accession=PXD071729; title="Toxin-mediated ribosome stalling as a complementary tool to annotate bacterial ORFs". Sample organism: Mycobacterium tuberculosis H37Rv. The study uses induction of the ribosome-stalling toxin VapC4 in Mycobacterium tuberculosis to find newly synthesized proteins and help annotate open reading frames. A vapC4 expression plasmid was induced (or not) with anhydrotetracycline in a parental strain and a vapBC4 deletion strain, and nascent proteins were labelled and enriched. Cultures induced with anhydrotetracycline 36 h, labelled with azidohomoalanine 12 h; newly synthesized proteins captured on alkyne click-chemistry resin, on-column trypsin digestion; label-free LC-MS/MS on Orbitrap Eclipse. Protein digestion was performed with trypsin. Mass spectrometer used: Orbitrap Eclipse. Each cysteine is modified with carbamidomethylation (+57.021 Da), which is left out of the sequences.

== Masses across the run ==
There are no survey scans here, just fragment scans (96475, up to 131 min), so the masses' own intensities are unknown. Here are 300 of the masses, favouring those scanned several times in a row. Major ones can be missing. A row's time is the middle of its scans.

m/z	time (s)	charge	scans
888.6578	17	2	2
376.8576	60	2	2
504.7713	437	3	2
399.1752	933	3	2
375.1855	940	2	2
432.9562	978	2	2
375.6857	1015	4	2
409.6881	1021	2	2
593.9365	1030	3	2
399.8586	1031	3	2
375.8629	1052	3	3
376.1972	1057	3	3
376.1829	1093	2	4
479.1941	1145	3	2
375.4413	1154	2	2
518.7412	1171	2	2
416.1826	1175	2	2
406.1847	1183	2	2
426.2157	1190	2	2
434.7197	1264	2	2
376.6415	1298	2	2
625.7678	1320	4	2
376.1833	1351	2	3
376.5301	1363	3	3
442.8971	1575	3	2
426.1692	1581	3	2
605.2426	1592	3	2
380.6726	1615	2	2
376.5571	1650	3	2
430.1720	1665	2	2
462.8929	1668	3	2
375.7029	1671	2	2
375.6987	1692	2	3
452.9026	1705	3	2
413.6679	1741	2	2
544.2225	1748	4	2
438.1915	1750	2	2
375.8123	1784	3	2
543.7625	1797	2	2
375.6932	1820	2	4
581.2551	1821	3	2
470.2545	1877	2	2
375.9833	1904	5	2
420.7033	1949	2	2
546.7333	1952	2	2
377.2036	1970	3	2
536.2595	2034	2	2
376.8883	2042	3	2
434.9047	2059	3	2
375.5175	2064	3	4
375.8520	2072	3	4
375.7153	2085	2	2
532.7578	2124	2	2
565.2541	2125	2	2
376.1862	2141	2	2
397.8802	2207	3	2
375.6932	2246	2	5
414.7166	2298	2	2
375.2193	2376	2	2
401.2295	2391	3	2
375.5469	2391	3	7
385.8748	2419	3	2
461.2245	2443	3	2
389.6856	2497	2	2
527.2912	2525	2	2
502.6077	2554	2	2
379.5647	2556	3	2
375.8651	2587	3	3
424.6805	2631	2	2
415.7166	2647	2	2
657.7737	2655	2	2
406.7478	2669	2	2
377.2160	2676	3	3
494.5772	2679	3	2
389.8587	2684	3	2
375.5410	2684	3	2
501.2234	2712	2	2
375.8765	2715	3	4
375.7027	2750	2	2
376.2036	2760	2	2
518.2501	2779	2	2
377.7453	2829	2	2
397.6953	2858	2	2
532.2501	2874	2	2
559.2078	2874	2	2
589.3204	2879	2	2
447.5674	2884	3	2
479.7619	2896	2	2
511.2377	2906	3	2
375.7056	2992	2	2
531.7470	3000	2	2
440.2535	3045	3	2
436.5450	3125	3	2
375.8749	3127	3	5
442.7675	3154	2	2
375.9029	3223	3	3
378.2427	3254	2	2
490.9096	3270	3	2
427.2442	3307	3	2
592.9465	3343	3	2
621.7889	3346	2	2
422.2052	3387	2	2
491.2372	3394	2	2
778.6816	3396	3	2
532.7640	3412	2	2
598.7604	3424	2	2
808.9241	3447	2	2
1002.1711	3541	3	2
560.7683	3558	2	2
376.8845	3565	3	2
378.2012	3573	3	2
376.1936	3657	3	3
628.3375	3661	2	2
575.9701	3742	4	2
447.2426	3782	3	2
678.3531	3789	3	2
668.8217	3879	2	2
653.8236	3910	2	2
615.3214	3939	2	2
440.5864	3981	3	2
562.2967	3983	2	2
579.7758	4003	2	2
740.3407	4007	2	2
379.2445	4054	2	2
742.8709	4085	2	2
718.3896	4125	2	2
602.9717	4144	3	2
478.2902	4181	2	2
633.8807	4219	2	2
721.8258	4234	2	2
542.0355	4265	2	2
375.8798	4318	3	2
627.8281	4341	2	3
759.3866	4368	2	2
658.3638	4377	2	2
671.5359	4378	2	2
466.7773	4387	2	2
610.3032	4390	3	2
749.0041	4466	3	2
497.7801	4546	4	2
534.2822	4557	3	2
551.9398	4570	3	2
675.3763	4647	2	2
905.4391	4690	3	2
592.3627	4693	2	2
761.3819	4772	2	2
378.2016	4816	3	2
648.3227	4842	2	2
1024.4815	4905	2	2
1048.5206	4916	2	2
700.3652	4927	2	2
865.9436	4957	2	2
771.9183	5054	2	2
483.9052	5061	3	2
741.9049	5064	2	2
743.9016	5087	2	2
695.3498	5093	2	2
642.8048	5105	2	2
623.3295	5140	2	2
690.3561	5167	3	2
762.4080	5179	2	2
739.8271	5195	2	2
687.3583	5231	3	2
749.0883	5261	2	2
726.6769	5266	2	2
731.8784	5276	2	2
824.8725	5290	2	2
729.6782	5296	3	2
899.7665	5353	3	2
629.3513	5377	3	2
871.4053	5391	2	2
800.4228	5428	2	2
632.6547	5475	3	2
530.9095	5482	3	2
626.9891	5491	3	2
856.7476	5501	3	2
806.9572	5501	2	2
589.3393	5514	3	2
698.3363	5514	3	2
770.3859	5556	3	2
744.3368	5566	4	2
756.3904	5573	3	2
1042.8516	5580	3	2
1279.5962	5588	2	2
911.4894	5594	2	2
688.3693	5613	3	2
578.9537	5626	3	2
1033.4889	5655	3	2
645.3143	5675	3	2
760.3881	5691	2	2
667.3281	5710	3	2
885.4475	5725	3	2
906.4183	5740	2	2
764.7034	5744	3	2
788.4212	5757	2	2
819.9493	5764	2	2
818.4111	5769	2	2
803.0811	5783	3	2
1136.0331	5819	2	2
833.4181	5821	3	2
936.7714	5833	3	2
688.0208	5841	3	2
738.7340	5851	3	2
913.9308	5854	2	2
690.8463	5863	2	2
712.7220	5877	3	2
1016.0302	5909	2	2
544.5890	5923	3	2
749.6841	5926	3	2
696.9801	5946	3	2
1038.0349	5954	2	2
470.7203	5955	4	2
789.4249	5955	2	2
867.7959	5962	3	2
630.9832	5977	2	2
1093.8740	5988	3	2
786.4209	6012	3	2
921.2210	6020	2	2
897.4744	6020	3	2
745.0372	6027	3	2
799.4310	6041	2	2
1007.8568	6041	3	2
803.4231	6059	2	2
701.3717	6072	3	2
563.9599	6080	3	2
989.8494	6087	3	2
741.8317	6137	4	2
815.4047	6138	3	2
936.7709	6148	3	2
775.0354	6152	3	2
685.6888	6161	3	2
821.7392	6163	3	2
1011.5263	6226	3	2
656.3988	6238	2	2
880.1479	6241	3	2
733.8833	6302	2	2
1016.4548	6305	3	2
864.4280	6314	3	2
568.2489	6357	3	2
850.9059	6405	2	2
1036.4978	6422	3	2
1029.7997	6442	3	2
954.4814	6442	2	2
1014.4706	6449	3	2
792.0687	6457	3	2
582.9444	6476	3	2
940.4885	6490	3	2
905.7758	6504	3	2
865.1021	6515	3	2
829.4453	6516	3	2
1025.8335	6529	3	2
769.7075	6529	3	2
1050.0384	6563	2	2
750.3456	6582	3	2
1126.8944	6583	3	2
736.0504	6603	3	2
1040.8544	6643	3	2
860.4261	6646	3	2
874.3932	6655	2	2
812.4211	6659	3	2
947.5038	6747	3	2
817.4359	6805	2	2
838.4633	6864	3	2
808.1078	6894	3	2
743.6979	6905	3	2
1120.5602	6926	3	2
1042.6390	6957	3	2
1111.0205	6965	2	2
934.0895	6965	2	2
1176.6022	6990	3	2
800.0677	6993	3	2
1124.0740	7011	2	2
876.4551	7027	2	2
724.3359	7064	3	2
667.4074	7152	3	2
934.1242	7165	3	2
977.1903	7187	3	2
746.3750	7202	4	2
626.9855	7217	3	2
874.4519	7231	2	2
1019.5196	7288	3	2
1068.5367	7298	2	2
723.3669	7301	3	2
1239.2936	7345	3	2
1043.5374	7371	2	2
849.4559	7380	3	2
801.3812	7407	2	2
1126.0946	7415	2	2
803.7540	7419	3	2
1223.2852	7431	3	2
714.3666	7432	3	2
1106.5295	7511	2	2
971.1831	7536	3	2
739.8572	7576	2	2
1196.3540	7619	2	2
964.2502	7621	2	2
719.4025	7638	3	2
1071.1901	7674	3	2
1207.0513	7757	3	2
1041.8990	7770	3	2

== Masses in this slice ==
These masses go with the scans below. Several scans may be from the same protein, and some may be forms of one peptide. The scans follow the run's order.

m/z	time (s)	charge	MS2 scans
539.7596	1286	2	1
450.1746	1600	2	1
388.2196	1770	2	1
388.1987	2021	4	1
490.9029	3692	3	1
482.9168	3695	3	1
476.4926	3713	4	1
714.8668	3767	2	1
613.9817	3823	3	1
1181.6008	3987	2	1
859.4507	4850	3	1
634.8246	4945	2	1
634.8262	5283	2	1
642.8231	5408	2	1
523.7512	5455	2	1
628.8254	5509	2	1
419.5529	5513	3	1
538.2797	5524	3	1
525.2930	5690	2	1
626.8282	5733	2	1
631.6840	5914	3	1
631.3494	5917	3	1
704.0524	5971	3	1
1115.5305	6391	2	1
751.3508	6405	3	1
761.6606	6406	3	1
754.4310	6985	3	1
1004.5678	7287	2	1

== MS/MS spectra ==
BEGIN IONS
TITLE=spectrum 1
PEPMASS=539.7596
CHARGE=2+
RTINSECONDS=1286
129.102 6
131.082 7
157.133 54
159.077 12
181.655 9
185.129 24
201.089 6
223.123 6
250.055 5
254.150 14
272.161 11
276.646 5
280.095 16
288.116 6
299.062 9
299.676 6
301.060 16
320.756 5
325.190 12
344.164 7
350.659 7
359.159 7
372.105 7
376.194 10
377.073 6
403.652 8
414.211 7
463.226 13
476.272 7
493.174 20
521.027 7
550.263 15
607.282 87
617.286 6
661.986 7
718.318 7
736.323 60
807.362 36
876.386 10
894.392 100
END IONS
Likeliest peptide: ALSAEGSSGGSR (firm, 99%)
Matched peaks: 131.08: internal SA-CO; 157.13: a2; 159.08: internal SA; 185.13: b2; 201.09: internal AE; 254.15: b3-H2O; 272.16: b3; 325.19: b4-H2O; 376.19: y4; 463.23: y5; 550.26: y6; 607.28: y7; 718.32: y8-H2O; 736.32: y8; 807.36: y9; 876.39: y10-H2O; 894.39: y10

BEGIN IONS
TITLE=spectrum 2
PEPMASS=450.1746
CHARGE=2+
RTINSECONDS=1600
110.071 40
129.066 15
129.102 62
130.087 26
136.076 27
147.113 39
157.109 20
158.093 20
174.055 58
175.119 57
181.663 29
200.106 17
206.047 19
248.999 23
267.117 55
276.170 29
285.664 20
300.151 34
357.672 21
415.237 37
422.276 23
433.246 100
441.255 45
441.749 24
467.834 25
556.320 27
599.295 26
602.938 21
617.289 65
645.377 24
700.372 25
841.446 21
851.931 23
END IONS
Likeliest peptide: not identified

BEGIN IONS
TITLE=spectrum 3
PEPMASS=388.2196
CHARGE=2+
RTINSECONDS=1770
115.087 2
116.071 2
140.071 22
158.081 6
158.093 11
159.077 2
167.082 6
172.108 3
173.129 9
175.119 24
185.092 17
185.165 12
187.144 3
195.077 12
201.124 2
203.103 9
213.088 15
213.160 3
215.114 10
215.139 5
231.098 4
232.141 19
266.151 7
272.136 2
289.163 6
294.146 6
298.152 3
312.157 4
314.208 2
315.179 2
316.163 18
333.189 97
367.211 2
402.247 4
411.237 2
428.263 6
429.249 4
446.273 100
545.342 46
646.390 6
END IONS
Likeliest peptide: ETVITGR (firm, 99%)
Matched peaks: 158.09: y1-NH3; 159.08: internal TG; 173.13: internal TV-CO; 175.12: y1; 185.17: internal VI-CO; 187.14: internal IT-CO; 201.12: internal TV; 203.10: a2; 213.09: b2-H2O; 213.16: internal VI; 215.11: y2-NH3; 215.14: internal IT; 231.10: b2; 232.14: y2; 312.16: b3-H2O; 314.21: internal TVI; 315.18: y3-H2O; 316.16: y3-NH3; 333.19: y3; 428.26: y4-H2O; 429.25: y4-NH3; 446.27: y4; 545.34: y5; 646.39: y6

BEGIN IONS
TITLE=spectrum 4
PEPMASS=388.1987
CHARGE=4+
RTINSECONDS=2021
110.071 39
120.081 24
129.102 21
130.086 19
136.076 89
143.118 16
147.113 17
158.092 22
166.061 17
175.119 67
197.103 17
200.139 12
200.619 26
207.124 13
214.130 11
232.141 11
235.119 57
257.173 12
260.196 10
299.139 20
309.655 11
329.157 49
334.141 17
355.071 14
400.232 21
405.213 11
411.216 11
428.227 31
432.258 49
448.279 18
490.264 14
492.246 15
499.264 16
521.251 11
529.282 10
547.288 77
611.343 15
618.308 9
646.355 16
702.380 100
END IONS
Likeliest peptide: GRDVADPHPISTER (firm, 99%)
Matched peaks: 110.07: immonium H; 158.09: y1-NH3; 175.12: y1; 197.10: b2-NH3; 207.12: internal PH-CO; 214.13: b2; 235.12: internal PH; 299.14: b6-NH3²⁺; 329.16: b3; 400.23: a4; 405.21: y3; 411.22: y7-H2O²⁺; 428.23: b4; 492.25: y4; 499.26: b5; 702.38: y6

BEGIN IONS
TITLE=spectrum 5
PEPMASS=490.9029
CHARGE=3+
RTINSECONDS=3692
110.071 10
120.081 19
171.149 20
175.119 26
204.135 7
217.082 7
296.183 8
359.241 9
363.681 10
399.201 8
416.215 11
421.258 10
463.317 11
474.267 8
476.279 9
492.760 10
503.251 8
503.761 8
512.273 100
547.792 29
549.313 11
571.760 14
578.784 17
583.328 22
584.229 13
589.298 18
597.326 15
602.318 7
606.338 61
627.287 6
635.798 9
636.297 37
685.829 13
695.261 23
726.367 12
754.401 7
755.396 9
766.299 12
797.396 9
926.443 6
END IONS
Likeliest peptide: VVDGDGQAVGGAFVR with an aluminium ion in place of three protons (+23.958 Da); the site is not settled (tentative, 40%)
Matched peaks: 120.08: immonium F; 171.15: a2; 175.12: y1; 421.26: y3; 549.31: y5; 606.34: y6; 695.26: b7; 766.30: b8

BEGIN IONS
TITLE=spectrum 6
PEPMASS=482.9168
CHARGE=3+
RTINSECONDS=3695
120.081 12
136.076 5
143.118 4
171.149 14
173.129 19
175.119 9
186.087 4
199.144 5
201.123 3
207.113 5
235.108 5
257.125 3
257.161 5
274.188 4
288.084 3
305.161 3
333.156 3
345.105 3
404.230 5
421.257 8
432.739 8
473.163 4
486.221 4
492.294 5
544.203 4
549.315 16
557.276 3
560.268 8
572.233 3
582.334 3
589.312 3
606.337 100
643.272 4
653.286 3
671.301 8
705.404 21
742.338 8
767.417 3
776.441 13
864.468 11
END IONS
Likeliest peptide: VVDGDGQAVGGAFVR (firm, 99%)
Matched peaks: 120.08: immonium F; 171.15: a2; 175.12: y1; 186.09: internal GQ; 199.14: b2; 257.13: internal GQA; 257.16: y2-NH3; 274.19: y2; 288.08: internal DGD; 333.16: internal GGAF; 345.11: internal DGDG; 404.23: y3-NH3; 421.26: y3; 486.22: b5; 492.29: y4; 549.32: y5; 589.31: y6-NH3; 606.34: y6; 653.29: b7-H2O; 671.30: b7; 705.40: y7; 742.34: b8; 776.44: y8

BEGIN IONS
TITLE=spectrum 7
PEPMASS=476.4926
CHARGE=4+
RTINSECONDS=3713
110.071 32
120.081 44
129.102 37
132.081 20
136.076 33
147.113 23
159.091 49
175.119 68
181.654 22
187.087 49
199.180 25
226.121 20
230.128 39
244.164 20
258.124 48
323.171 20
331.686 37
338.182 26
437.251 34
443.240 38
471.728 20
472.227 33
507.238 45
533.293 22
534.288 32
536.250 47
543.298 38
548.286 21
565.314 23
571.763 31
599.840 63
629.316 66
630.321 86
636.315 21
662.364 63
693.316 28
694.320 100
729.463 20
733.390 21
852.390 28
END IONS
Likeliest peptide: VPDAGHLVHDEAPQVYR (good, 90%)
Matched peaks: 110.07: immonium H; 136.08: immonium Y; 175.12: y1; 323.17: y5-NH3²⁺; 331.69: y5²⁺; 338.18: y2; 437.25: y3; 548.29: y4-NH3; 565.31: y4; 662.36: y5

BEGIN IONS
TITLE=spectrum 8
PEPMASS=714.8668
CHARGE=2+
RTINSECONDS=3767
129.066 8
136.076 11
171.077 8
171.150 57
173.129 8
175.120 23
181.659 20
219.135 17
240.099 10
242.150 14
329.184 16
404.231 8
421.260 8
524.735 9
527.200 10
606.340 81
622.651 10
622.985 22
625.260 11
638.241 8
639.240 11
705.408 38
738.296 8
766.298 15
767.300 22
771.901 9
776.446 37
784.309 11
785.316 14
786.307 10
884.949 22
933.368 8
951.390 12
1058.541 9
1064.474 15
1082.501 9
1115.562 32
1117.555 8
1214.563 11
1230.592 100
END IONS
Compared with scan 6, this peptide measures about 18.01 Da lighter. Shared peaks include scan 6's y1, y3, y6, y7 and y8.
Likeliest peptide: VVDGD[-18.0106]GQAVGGAFVR (good, 85%)
Matched peaks: 129.07: internal GA; 171.15: a2; 175.12: y1; 404.23: y3-NH3; 421.26: y3; 606.34: y6; 705.41: y7; 776.45: y8; 1058.54: y11; 1115.56: y12; 1230.59: y13

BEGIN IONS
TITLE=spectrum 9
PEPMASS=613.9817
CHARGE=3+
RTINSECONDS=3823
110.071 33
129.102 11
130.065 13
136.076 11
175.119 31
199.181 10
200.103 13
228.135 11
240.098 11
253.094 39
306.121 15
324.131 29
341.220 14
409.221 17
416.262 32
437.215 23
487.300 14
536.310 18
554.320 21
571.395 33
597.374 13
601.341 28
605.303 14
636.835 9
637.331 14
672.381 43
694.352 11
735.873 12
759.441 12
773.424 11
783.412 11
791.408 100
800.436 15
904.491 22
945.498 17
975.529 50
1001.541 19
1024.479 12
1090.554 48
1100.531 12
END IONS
Likeliest peptide: AQLDQLAGGDAQANAAAVR (good, 90%)
Matched peaks: 175.12: y1; 200.10: b2; 416.26: y4; 487.30: y5; 601.34: y6; 672.38: y7; 783.41: y8-NH3; 800.44: y8

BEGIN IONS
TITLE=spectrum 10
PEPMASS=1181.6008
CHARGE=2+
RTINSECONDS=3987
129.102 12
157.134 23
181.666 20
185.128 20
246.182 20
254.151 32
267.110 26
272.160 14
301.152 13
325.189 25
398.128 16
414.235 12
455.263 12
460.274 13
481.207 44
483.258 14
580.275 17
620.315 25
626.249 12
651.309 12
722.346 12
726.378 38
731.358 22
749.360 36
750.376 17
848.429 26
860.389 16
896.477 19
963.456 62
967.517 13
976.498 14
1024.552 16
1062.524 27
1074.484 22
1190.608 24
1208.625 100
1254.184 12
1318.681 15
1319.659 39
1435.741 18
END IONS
Likeliest peptide: ALSAAGNGDAVVQPSGAGIHEVDVK (good, 90%)
Matched peaks: 129.10: y1-H2O; 157.13: a2; 185.13: b2; 246.18: y2; 254.15: b3-H2O; 267.11: internal HE; 272.16: b3; 325.19: b4-H2O; 414.24: b5; 460.27: y4; 481.21: internal HEVD; 483.26: internal PSGAGI; 726.38: y6; 896.48: y8; 967.52: y9; 1024.55: y10; 1190.61: y12-H2O; 1208.63: y12; 1318.68: y13-H2O; 1319.66: y13-NH3; 1435.74: y14

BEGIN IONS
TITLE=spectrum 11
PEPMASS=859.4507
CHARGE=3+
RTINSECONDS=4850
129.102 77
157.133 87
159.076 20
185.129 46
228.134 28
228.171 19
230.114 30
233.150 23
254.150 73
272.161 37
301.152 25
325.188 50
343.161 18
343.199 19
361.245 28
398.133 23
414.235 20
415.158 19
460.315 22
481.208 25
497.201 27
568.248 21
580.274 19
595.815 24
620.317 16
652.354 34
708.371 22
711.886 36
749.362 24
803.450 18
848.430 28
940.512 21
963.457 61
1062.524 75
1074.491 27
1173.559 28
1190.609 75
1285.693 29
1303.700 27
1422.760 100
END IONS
Relative to scan 10, the neutral mass is about 214.14 Da heavier. Recurring here: scan 10's b2, b3 and b5. Moved by the same mass: that scan's y2 to 460.32 (y4 here), y6 to 940.51 (y8 here), y12 to 1422.76 (y14 here).
Likeliest peptide: ALSAAGNGDAVVQPSGAGIHEVDVKIT (good, 90%)
Matched peaks: 157.13: a2; 159.08: internal SA; 185.13: b2; 228.13: internal VQ; 228.17: internal VK; 230.11: internal SAA; 233.15: y2; 254.15: b3-H2O; 272.16: b3; 325.19: b4-H2O; 343.16: internal GDAV; 343.20: b4; 361.25: y3; 414.24: b5; 460.32: y4; 481.21: internal HEVD; 711.89: y14²⁺; 803.45: y7; 940.51: y8; 1422.76: y14

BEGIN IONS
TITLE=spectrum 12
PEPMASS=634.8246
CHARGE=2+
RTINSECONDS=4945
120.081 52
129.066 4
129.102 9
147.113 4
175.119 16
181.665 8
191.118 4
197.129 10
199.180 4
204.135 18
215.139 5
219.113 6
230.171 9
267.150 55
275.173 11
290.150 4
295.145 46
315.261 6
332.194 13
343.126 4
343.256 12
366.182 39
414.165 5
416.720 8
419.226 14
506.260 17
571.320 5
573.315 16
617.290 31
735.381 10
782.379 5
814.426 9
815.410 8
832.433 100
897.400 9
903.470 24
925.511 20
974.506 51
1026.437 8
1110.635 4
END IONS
Likeliest peptide: FFAAPGSW[+15.9949]TLR (fair, 70%)
Matched peaks: 120.08: immonium F; 175.12: y1; 191.12: internal FA-CO; 197.13: internal TL-H2O; 215.14: internal TL; 219.11: internal FA; 267.15: a2; 290.15: internal FAA; 295.15: b2; 366.18: b3; 416.72: y7²⁺; 573.32: y4-H2O; 735.38: y6; 814.43: y7-H2O; 815.41: y7-NH3; 832.43: y7; 903.47: y8; 974.51: y9

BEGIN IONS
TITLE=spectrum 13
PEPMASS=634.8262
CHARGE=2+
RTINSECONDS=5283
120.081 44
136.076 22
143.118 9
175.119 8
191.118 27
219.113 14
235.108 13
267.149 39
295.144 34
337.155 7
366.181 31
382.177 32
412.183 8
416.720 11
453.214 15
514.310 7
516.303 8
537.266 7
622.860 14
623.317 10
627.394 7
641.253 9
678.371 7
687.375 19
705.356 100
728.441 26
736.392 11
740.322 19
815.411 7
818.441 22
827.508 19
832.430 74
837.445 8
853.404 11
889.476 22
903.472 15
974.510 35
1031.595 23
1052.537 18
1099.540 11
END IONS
Likeliest peptide: FFAAPGSW[+15.9949]TLR (speculative, 25%); else FFAAP[+15.9949]GSWTLR (speculative, 10%)
Too few site-determining ions to place the modification firmly.
Matched peaks (first sequence): 120.08: immonium F; 175.12: y1; 267.15: a2; 295.14: b2; 366.18: b3; 416.72: y7²⁺; 815.41: y7-NH3; 832.43: y7; 903.47: y8; 974.51: y9

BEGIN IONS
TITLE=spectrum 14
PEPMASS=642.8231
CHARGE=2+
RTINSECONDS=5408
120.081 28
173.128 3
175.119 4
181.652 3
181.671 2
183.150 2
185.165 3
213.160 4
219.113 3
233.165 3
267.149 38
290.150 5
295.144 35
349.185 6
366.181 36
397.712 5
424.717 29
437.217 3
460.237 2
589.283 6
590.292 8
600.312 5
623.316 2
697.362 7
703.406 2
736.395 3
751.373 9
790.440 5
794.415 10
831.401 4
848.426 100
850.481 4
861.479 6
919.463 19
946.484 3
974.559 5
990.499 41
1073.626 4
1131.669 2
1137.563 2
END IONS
Likeliest peptide: FFAAPGSW[+31.9898]TLR (good, 85%)
Matched peaks: 120.08: immonium F; 175.12: y1; 219.11: internal FA; 267.15: a2; 290.15: internal FAA; 295.14: b2; 366.18: b3; 424.72: y7²⁺; 437.22: b4; 460.24: y8²⁺; 590.29: y4-NH3; 751.37: y6; 831.40: y7-NH3; 848.43: y7; 919.46: y8; 990.50: y9; 1137.56: y10

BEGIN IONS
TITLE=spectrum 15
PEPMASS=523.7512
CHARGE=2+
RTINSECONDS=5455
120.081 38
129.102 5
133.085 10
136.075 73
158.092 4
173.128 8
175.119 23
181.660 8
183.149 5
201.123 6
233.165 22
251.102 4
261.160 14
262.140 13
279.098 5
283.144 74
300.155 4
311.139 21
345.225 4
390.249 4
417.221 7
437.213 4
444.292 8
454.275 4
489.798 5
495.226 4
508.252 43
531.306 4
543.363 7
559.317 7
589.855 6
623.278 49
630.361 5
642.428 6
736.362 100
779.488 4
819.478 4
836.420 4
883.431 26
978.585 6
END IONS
Likeliest peptide: YFLDAFDR (firm, 99%)
Matched peaks: 120.08: immonium F; 136.08: immonium Y; 158.09: y1-NH3; 175.12: y1; 233.17: internal FL-CO; 261.16: internal FL; 283.14: a2; 300.16: internal LDA; 311.14: b2; 437.21: y3; 508.25: y4; 623.28: y5; 736.36: y6; 883.43: y7

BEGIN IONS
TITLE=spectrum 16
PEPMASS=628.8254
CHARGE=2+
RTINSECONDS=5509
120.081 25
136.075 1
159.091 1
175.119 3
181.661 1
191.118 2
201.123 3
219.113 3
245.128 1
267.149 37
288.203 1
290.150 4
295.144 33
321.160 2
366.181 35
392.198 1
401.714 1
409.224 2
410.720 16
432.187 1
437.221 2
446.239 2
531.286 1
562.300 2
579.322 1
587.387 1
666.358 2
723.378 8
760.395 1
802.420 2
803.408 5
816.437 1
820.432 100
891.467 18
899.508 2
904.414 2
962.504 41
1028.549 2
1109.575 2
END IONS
Relative to scan 14, the neutral mass is about 28.00 Da lighter. Shared peaks include scan 14's b2, b3, b4 and y1. Shifted by that mass, divided by the ion's charge: scan 14's y6 to 723.38, y7 to 820.43, y7²⁺ to 410.72, y8 to 891.47, y8²⁺ to 446.24.
Likeliest peptide: FFAAPGSW[+3.9949]TLR (good, 90%)
Matched peaks: 120.08: immonium F; 159.09: immonium W; 175.12: y1; 191.12: internal FA-CO; 219.11: internal FA; 267.15: a2; 288.20: y2; 290.15: internal FAA; 295.14: b2; 366.18: b3; 401.71: y7-H2O²⁺; 409.22: a4; 410.72: y7²⁺; 432.19: internal PGSW[+3.9949]; 437.22: b4; 446.24: y8²⁺; 562.30: y4-NH3; 579.32: y4; 666.36: y5; 723.38: y6; 802.42: y7-H2O; 803.41: y7-NH3; 820.43: y7; 891.47: y8; 962.50: y9; 1109.58: y10

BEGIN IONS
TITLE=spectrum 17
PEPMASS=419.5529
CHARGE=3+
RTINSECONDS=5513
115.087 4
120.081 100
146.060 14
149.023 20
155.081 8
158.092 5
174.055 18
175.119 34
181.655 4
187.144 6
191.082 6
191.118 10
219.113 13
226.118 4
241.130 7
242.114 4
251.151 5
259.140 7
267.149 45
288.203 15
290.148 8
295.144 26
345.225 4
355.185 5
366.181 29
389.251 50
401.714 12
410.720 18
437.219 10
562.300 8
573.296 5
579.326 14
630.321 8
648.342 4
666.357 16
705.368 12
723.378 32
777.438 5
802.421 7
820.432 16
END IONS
Same neutral mass as scan 16, at another charge and at about the same time. Shared peaks include that scan's b4, y1, y2, y4, y5, y6, y7 and y7²⁺.
Likeliest peptide: FFAAPGSW[+3.9949]TLR (good, 90%)
Matched peaks: 120.08: immonium F; 155.08: internal PG; 158.09: y1-NH3; 175.12: y1; 191.12: internal FA-CO; 219.11: internal FA; 226.12: internal APG; 242.11: internal PGS; 267.15: a2; 288.20: y2; 290.15: internal FAA; 295.14: b2; 366.18: b3; 389.25: y3; 401.71: y7-H2O²⁺; 410.72: y7²⁺; 437.22: b4; 562.30: y4-NH3; 579.33: y4; 648.34: y5-H2O; 666.36: y5; 705.37: y6-H2O; 723.38: y6; 802.42: y7-H2O; 820.43: y7

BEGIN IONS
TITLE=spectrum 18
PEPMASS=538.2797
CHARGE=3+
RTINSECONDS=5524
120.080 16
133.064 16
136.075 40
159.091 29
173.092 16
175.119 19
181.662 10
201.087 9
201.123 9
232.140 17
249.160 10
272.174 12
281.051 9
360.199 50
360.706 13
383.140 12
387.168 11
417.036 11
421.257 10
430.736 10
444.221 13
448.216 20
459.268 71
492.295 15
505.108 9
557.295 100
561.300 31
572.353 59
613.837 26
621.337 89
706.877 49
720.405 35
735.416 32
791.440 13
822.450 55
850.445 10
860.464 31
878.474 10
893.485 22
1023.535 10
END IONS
Likeliest peptide: AEWLPAWEEGLRR (good, 90%)
Matched peaks: 159.09: immonium W; 173.09: a2; 175.12: y1; 201.09: b2; 387.17: b3; 557.30: y9²⁺; 613.84: y10²⁺; 706.88: y11²⁺

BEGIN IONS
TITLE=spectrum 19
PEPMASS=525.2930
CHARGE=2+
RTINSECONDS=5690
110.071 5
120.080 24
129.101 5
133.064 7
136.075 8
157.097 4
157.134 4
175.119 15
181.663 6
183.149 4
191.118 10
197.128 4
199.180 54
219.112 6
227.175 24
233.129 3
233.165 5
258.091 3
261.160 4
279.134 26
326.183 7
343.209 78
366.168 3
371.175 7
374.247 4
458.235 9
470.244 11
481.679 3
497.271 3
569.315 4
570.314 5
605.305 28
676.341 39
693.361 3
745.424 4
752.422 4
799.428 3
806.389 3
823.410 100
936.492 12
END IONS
Likeliest peptide: ILFAFDPAR (firm, 99%)
Matched peaks: 120.08: immonium F; 175.12: y1; 191.12: internal FA-CO; 199.18: a2; 219.11: internal FA; 227.18: b2; 233.17: internal LF-CO; 261.16: internal LF; 326.18: y3-NH3; 343.21: y3; 374.25: b3; 458.24: y4; 605.31: y5; 676.34: y6; 806.39: y7-NH3; 823.41: y7; 936.49: y8

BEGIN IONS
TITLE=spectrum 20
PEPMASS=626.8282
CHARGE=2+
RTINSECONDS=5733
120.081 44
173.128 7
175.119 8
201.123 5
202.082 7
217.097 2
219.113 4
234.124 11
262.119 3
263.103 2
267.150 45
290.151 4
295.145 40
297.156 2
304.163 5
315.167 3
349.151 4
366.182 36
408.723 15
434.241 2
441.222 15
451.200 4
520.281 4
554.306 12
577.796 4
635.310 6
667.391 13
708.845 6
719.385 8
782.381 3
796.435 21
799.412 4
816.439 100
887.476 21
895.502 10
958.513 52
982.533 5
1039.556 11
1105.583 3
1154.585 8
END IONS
Compared with scan 16, this peptide measures about 3.99 Da lighter. The peaks in common include scan 16's b2, b3 and y1. Moved by the same mass, divided by the ion's charge: scan 16's y6 to 719.39, y7 to 816.44, y7²⁺ to 408.72, y8 to 887.48, y9 to 958.51.
Likeliest peptide: FFAAPGSWTLR (firm, 99%)
Matched peaks: 120.08: immonium F; 175.12: y1; 219.11: internal FA; 267.15: a2; 290.15: internal FAA; 295.15: b2; 297.16: internal AAPG; 366.18: b3; 408.72: y7²⁺; 719.39: y6; 799.41: y7-NH3; 816.44: y7; 887.48: y8; 958.51: y9; 1105.58: y10
Probable second peptide in the scan: LSNFFDDGSVELLHER, charge 3, m/z 626.64; its peaks: 201.12: b2; 304.16: y2; 315.17: b3; 441.22: y3; 554.31: y4; 667.39: y5; 796.44: y6; 895.50: y7; 982.53: y8; 1039.56: y9; 1154.59: y10

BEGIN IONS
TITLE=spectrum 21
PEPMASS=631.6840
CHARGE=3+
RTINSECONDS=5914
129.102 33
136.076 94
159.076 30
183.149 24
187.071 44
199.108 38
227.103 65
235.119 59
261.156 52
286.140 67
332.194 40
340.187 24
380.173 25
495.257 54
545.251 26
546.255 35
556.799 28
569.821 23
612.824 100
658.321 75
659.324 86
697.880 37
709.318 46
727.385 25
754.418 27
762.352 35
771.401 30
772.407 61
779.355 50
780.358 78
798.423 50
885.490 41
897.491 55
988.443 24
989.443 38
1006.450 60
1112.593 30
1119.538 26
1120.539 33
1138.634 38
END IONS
Likeliest peptide: DAVVLNAAGAIVAHAGLSSR picked at isotope +1 (good, 90%)
Matched peaks: 159.08: a2; 187.07: b2; 286.14: b3; 569.82: y12²⁺; 697.88: y15²⁺; 727.39: y7; 798.42: y8; 897.49: y9; 1138.63: y12

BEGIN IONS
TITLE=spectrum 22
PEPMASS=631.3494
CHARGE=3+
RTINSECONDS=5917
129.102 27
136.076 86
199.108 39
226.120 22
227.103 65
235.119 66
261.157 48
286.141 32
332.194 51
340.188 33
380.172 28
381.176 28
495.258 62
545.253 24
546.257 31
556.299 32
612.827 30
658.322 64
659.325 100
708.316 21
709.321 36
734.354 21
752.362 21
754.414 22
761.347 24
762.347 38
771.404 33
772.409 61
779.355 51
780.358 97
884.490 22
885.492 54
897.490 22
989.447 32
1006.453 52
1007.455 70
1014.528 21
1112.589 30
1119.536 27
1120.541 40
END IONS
Likeliest peptide: DAVVLNAAGAIVAHAGLSSR (tentative, 60%)
Matched peaks: 286.14: b3; 754.41: b8; 897.49: y9
Probable second peptide in the scan: HPYFYAPELLYYANK, charge 3, m/z 630.31; its peaks: 235.12: b2; 261.16: y2; 332.19: y3; 495.26: y4; 545.25: b4; 658.32: y5; 708.32: b5; 771.40: y6; 779.36: b6; 884.49: y7

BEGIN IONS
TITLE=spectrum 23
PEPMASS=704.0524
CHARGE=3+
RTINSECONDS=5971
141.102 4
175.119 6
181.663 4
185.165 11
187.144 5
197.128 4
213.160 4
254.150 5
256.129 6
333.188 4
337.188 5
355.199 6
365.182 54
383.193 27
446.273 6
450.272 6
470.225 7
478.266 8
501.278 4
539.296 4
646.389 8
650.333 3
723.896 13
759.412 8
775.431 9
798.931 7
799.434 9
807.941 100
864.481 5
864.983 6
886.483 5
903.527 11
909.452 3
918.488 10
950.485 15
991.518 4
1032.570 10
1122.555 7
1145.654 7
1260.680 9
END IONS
Relative to scan 3, this peptide measures about 1334.71 Da heavier. Shared peaks include that scan's y1, y3, y4 and y6.
Likeliest peptide: [-17.0265]-QGLTLPASVDLEKETVITGR (firm, 99%)
Matched peaks: 175.12: y1; 185.17: internal VI-CO; 213.16: internal VI; 254.15: a3; 256.13: internal PAS; 333.19: y3; 355.20: a4; 365.18: b4-H2O; 383.19: b4; 446.27: y4; 470.23: internal PASVD; 478.27: b5-H2O; 646.39: y6; 723.90: y13²⁺; 759.41: y14²⁺; 775.43: y7; 798.93: y15-H2O²⁺; 799.43: y15-H2O²⁺ isotope; 807.94: y15²⁺; 864.48: y16²⁺; 864.98: y16²⁺ isotope; 903.53: y8; 1032.57: y9; 1145.65: y10; 1260.68: y11

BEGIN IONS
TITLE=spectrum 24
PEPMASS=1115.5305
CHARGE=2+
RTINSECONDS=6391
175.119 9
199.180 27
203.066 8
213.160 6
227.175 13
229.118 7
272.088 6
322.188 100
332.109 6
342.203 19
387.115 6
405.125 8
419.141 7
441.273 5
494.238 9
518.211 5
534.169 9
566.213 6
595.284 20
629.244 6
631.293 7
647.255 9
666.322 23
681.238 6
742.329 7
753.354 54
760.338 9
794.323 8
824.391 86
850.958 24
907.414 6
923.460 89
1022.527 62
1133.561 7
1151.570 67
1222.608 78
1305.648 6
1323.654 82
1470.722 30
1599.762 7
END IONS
Likeliest peptide: LLDSSDEFTAEVVASATGDFR (firm, 99%)
Matched peaks: 175.12: y1; 199.18: a2; 203.07: internal DS; 227.18: b2; 229.12: internal LD; 322.19: y2; 332.11: internal SDE; 342.20: b3; 405.13: internal DSSD; 419.14: internal SSDE; 494.24: y4; 595.28: y5; 631.29: b6; 666.32: y6; 742.33: b7-H2O; 753.35: y7; 760.34: b7; 824.39: y8; 907.41: b8; 923.46: y9; 1022.53: y10; 1133.56: y11-H2O; 1151.57: y11; 1222.61: y12; 1305.65: y13-H2O; 1323.65: y13; 1470.72: y14; 1599.76: y15

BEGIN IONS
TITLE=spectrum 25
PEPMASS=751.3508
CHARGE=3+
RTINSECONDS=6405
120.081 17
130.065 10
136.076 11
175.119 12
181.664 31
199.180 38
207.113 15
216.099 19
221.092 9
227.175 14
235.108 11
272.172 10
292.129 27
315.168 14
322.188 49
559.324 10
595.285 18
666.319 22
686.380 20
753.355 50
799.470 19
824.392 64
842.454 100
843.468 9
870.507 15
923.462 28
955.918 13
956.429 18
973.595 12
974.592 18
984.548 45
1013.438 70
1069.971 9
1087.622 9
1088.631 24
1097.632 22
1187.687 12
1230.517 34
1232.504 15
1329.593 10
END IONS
Against scan 24, the neutral mass is about 21.98 Da heavier. Shared peaks include scan 24's b2, y1, y2, y5, y6, y7, y8 and y9.
Likeliest peptide: LLDSSDEFTAEVVASATGDFR and a sodium ion in place of a proton (+21.982 Da), position not fixed by the fragments (good, 90%)
Matched peaks: 120.08: immonium F; 175.12: y1; 199.18: a2; 227.18: b2; 322.19: y2; 595.29: y5; 666.32: y6; 753.36: y7; 824.39: y8; 923.46: y9; 955.92: y18²⁺; 1013.44: y19²⁺; 1069.97: y20²⁺; 1230.52: b11; 1329.59: b12

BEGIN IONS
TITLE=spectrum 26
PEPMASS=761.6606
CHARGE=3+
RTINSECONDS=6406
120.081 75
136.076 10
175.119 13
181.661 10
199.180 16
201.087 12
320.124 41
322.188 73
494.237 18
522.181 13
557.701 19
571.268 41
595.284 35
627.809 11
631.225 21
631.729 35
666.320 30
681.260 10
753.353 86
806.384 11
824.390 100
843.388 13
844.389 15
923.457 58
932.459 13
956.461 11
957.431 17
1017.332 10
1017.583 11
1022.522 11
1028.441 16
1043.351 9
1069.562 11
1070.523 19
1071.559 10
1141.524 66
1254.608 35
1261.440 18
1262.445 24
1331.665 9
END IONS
Likeliest peptide: LLDSSDEFTAEVVASATGDFR + an iron(III) ion in place of three protons (+52.911 Da) (site open) (tentative, 40%)
Matched peaks: 120.08: immonium F; 175.12: y1; 199.18: a2; 201.09: internal AE; 320.12: internal GDF; 322.19: y2; 494.24: y4; 595.28: y5; 666.32: y6; 753.35: y7; 806.38: y8-H2O; 824.39: y8; 923.46: y9; 1022.52: y10; 1043.35: b9-H2O; 1261.44: b11; 1262.45: b11 isotope

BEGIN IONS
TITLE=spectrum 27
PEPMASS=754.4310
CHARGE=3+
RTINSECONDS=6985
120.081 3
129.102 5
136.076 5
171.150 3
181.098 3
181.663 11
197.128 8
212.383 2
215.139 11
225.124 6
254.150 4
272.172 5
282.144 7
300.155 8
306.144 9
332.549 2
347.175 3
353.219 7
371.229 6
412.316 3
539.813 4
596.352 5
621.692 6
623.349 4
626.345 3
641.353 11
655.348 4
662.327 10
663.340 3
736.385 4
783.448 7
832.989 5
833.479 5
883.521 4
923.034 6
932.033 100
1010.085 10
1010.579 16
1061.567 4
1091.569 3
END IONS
Likeliest peptide: EIGVPTVFNLLGPLTNPARPR (good, 90%)
Matched peaks: 120.08: immonium F; 197.13: internal VP; 215.14: a2; 225.12: b2-H2O; 254.15: internal GVP; 272.17: y2; 282.14: b3-H2O; 300.16: b3; 539.81: y10²⁺; 596.35: y5; 783.45: y14²⁺; 832.99: y15²⁺; 883.52: y16²⁺; 923.03: y17-H2O²⁺; 932.03: y17²⁺; 1010.09: y19²⁺; 1010.58: y19²⁺ isotope; 1061.57: y10-NH3

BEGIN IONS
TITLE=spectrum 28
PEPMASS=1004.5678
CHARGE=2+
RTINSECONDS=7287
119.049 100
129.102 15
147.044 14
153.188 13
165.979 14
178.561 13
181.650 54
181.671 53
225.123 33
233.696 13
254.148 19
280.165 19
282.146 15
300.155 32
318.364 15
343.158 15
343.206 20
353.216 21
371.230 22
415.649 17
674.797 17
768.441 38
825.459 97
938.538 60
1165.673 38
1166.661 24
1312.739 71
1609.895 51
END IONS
Likeliest peptide: EIGVPTVFNLLGPLTNPAR (good, 90%)
Matched peaks: 225.12: b2-H2O; 254.15: internal GVP; 282.15: b3-H2O; 300.16: b3; 343.21: y3; 768.44: y7; 825.46: y8; 938.54: y9; 1165.67: y11; 1166.66: b11-NH3; 1312.74: y12; 1609.90: y15

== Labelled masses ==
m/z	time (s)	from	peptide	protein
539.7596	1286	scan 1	ALSAEGSSGGSR	trpD
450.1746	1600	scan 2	unassigned	-
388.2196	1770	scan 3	ETVITGR	sseC2
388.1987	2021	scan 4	GRDVADPHPISTER	Possible hydrolase (I6YGL1)
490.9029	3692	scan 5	VVDGDGQAVGGAFVR with an aluminium ion in place of three protons (+23.958 Da) (unlocalised) (only a guess)	sseC2, if the peptide is right
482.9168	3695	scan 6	VVDGDGQAVGGAFVR	sseC2
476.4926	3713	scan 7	VPDAGHLVHDEAPQVYR	Possible hydrolase (I6YGL1)
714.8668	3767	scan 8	VVDGD[-18.0106]GQAVGGAFVR	sseC2
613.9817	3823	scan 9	AQLDQLAGGDAQANAAAVR	trpD
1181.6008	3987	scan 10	ALSAAGNGDAVVQPSGAGIHEVDVK	sseC2
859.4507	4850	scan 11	ALSAAGNGDAVVQPSGAGIHEVDVKIT	sseC2
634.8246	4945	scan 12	FFAAPGSW[+15.9949]TLR (uncertain)	sseC2, if the peptide is right
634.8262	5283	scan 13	FFAAPGSW[+15.9949]TLR (only a guess)	sseC2, if the peptide is right
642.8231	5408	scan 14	FFAAPGSW[+31.9898]TLR	sseC2
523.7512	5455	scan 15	YFLDAFDR	Possible hydrolase (I6YGL1)
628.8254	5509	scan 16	FFAAPGSW[+3.9949]TLR	sseC2
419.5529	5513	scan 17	FFAAPGSW[+3.9949]TLR	sseC2
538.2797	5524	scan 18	AEWLPAWEEGLRR	trpD
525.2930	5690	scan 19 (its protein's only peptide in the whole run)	ILFAFDPAR	higB2 (or a close relative) (rests on one peptide)
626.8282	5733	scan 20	FFAAPGSWTLR	sseC2
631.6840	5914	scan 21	DAVVLNAAGAIVAHAGLSSR picked at isotope +1	trpD
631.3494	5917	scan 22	DAVVLNAAGAIVAHAGLSSR (uncertain)	trpD, if the peptide is right
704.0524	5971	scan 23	[-17.0265]-QGLTLPASVDLEKETVITGR	sseC2
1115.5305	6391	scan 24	LLDSSDEFTAEVVASATGDFR	sseC2
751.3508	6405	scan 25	LLDSSDEFTAEVVASATGDFR, carrying a sodium ion in place of a proton (+21.982 Da) at an undetermined site	sseC2
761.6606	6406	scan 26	LLDSSDEFTAEVVASATGDFR with an iron(III) ion in place of three protons (+52.911 Da); the site is not settled (only a guess)	sseC2, if the peptide is right
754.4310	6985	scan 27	EIGVPTVFNLLGPLTNPARPR	trpD
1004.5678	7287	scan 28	EIGVPTVFNLLGPLTNPAR	trpD

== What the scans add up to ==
- Scans 1, 9, 18, 21, 27 and 28: 6 peptides of Anthranilate phosphoribosyltransferase (trpD, P9WFX5). These scans cover residues 2-13, 195-215, 284-302 and 314-346 of its 370 residues. Scan 22 may belong here too.
- Scans 3, 6, 8, 10, 11, 14, 16, 17, 20, 23, 24 and 25: 7 peptides of Uncharacterized protein Rv0814c (sseC2, P0CG95). These scans cover residues 7-100 of its 100 residues. Scans 5, 12, 13 and 26 may belong here too.
- Scans 4, 7 and 15: 3 peptides of Possible hydrolase (Rv3591c, I6YGL1). These scans cover residues 55-68, 155-162 and 229-245 of its 257 residues.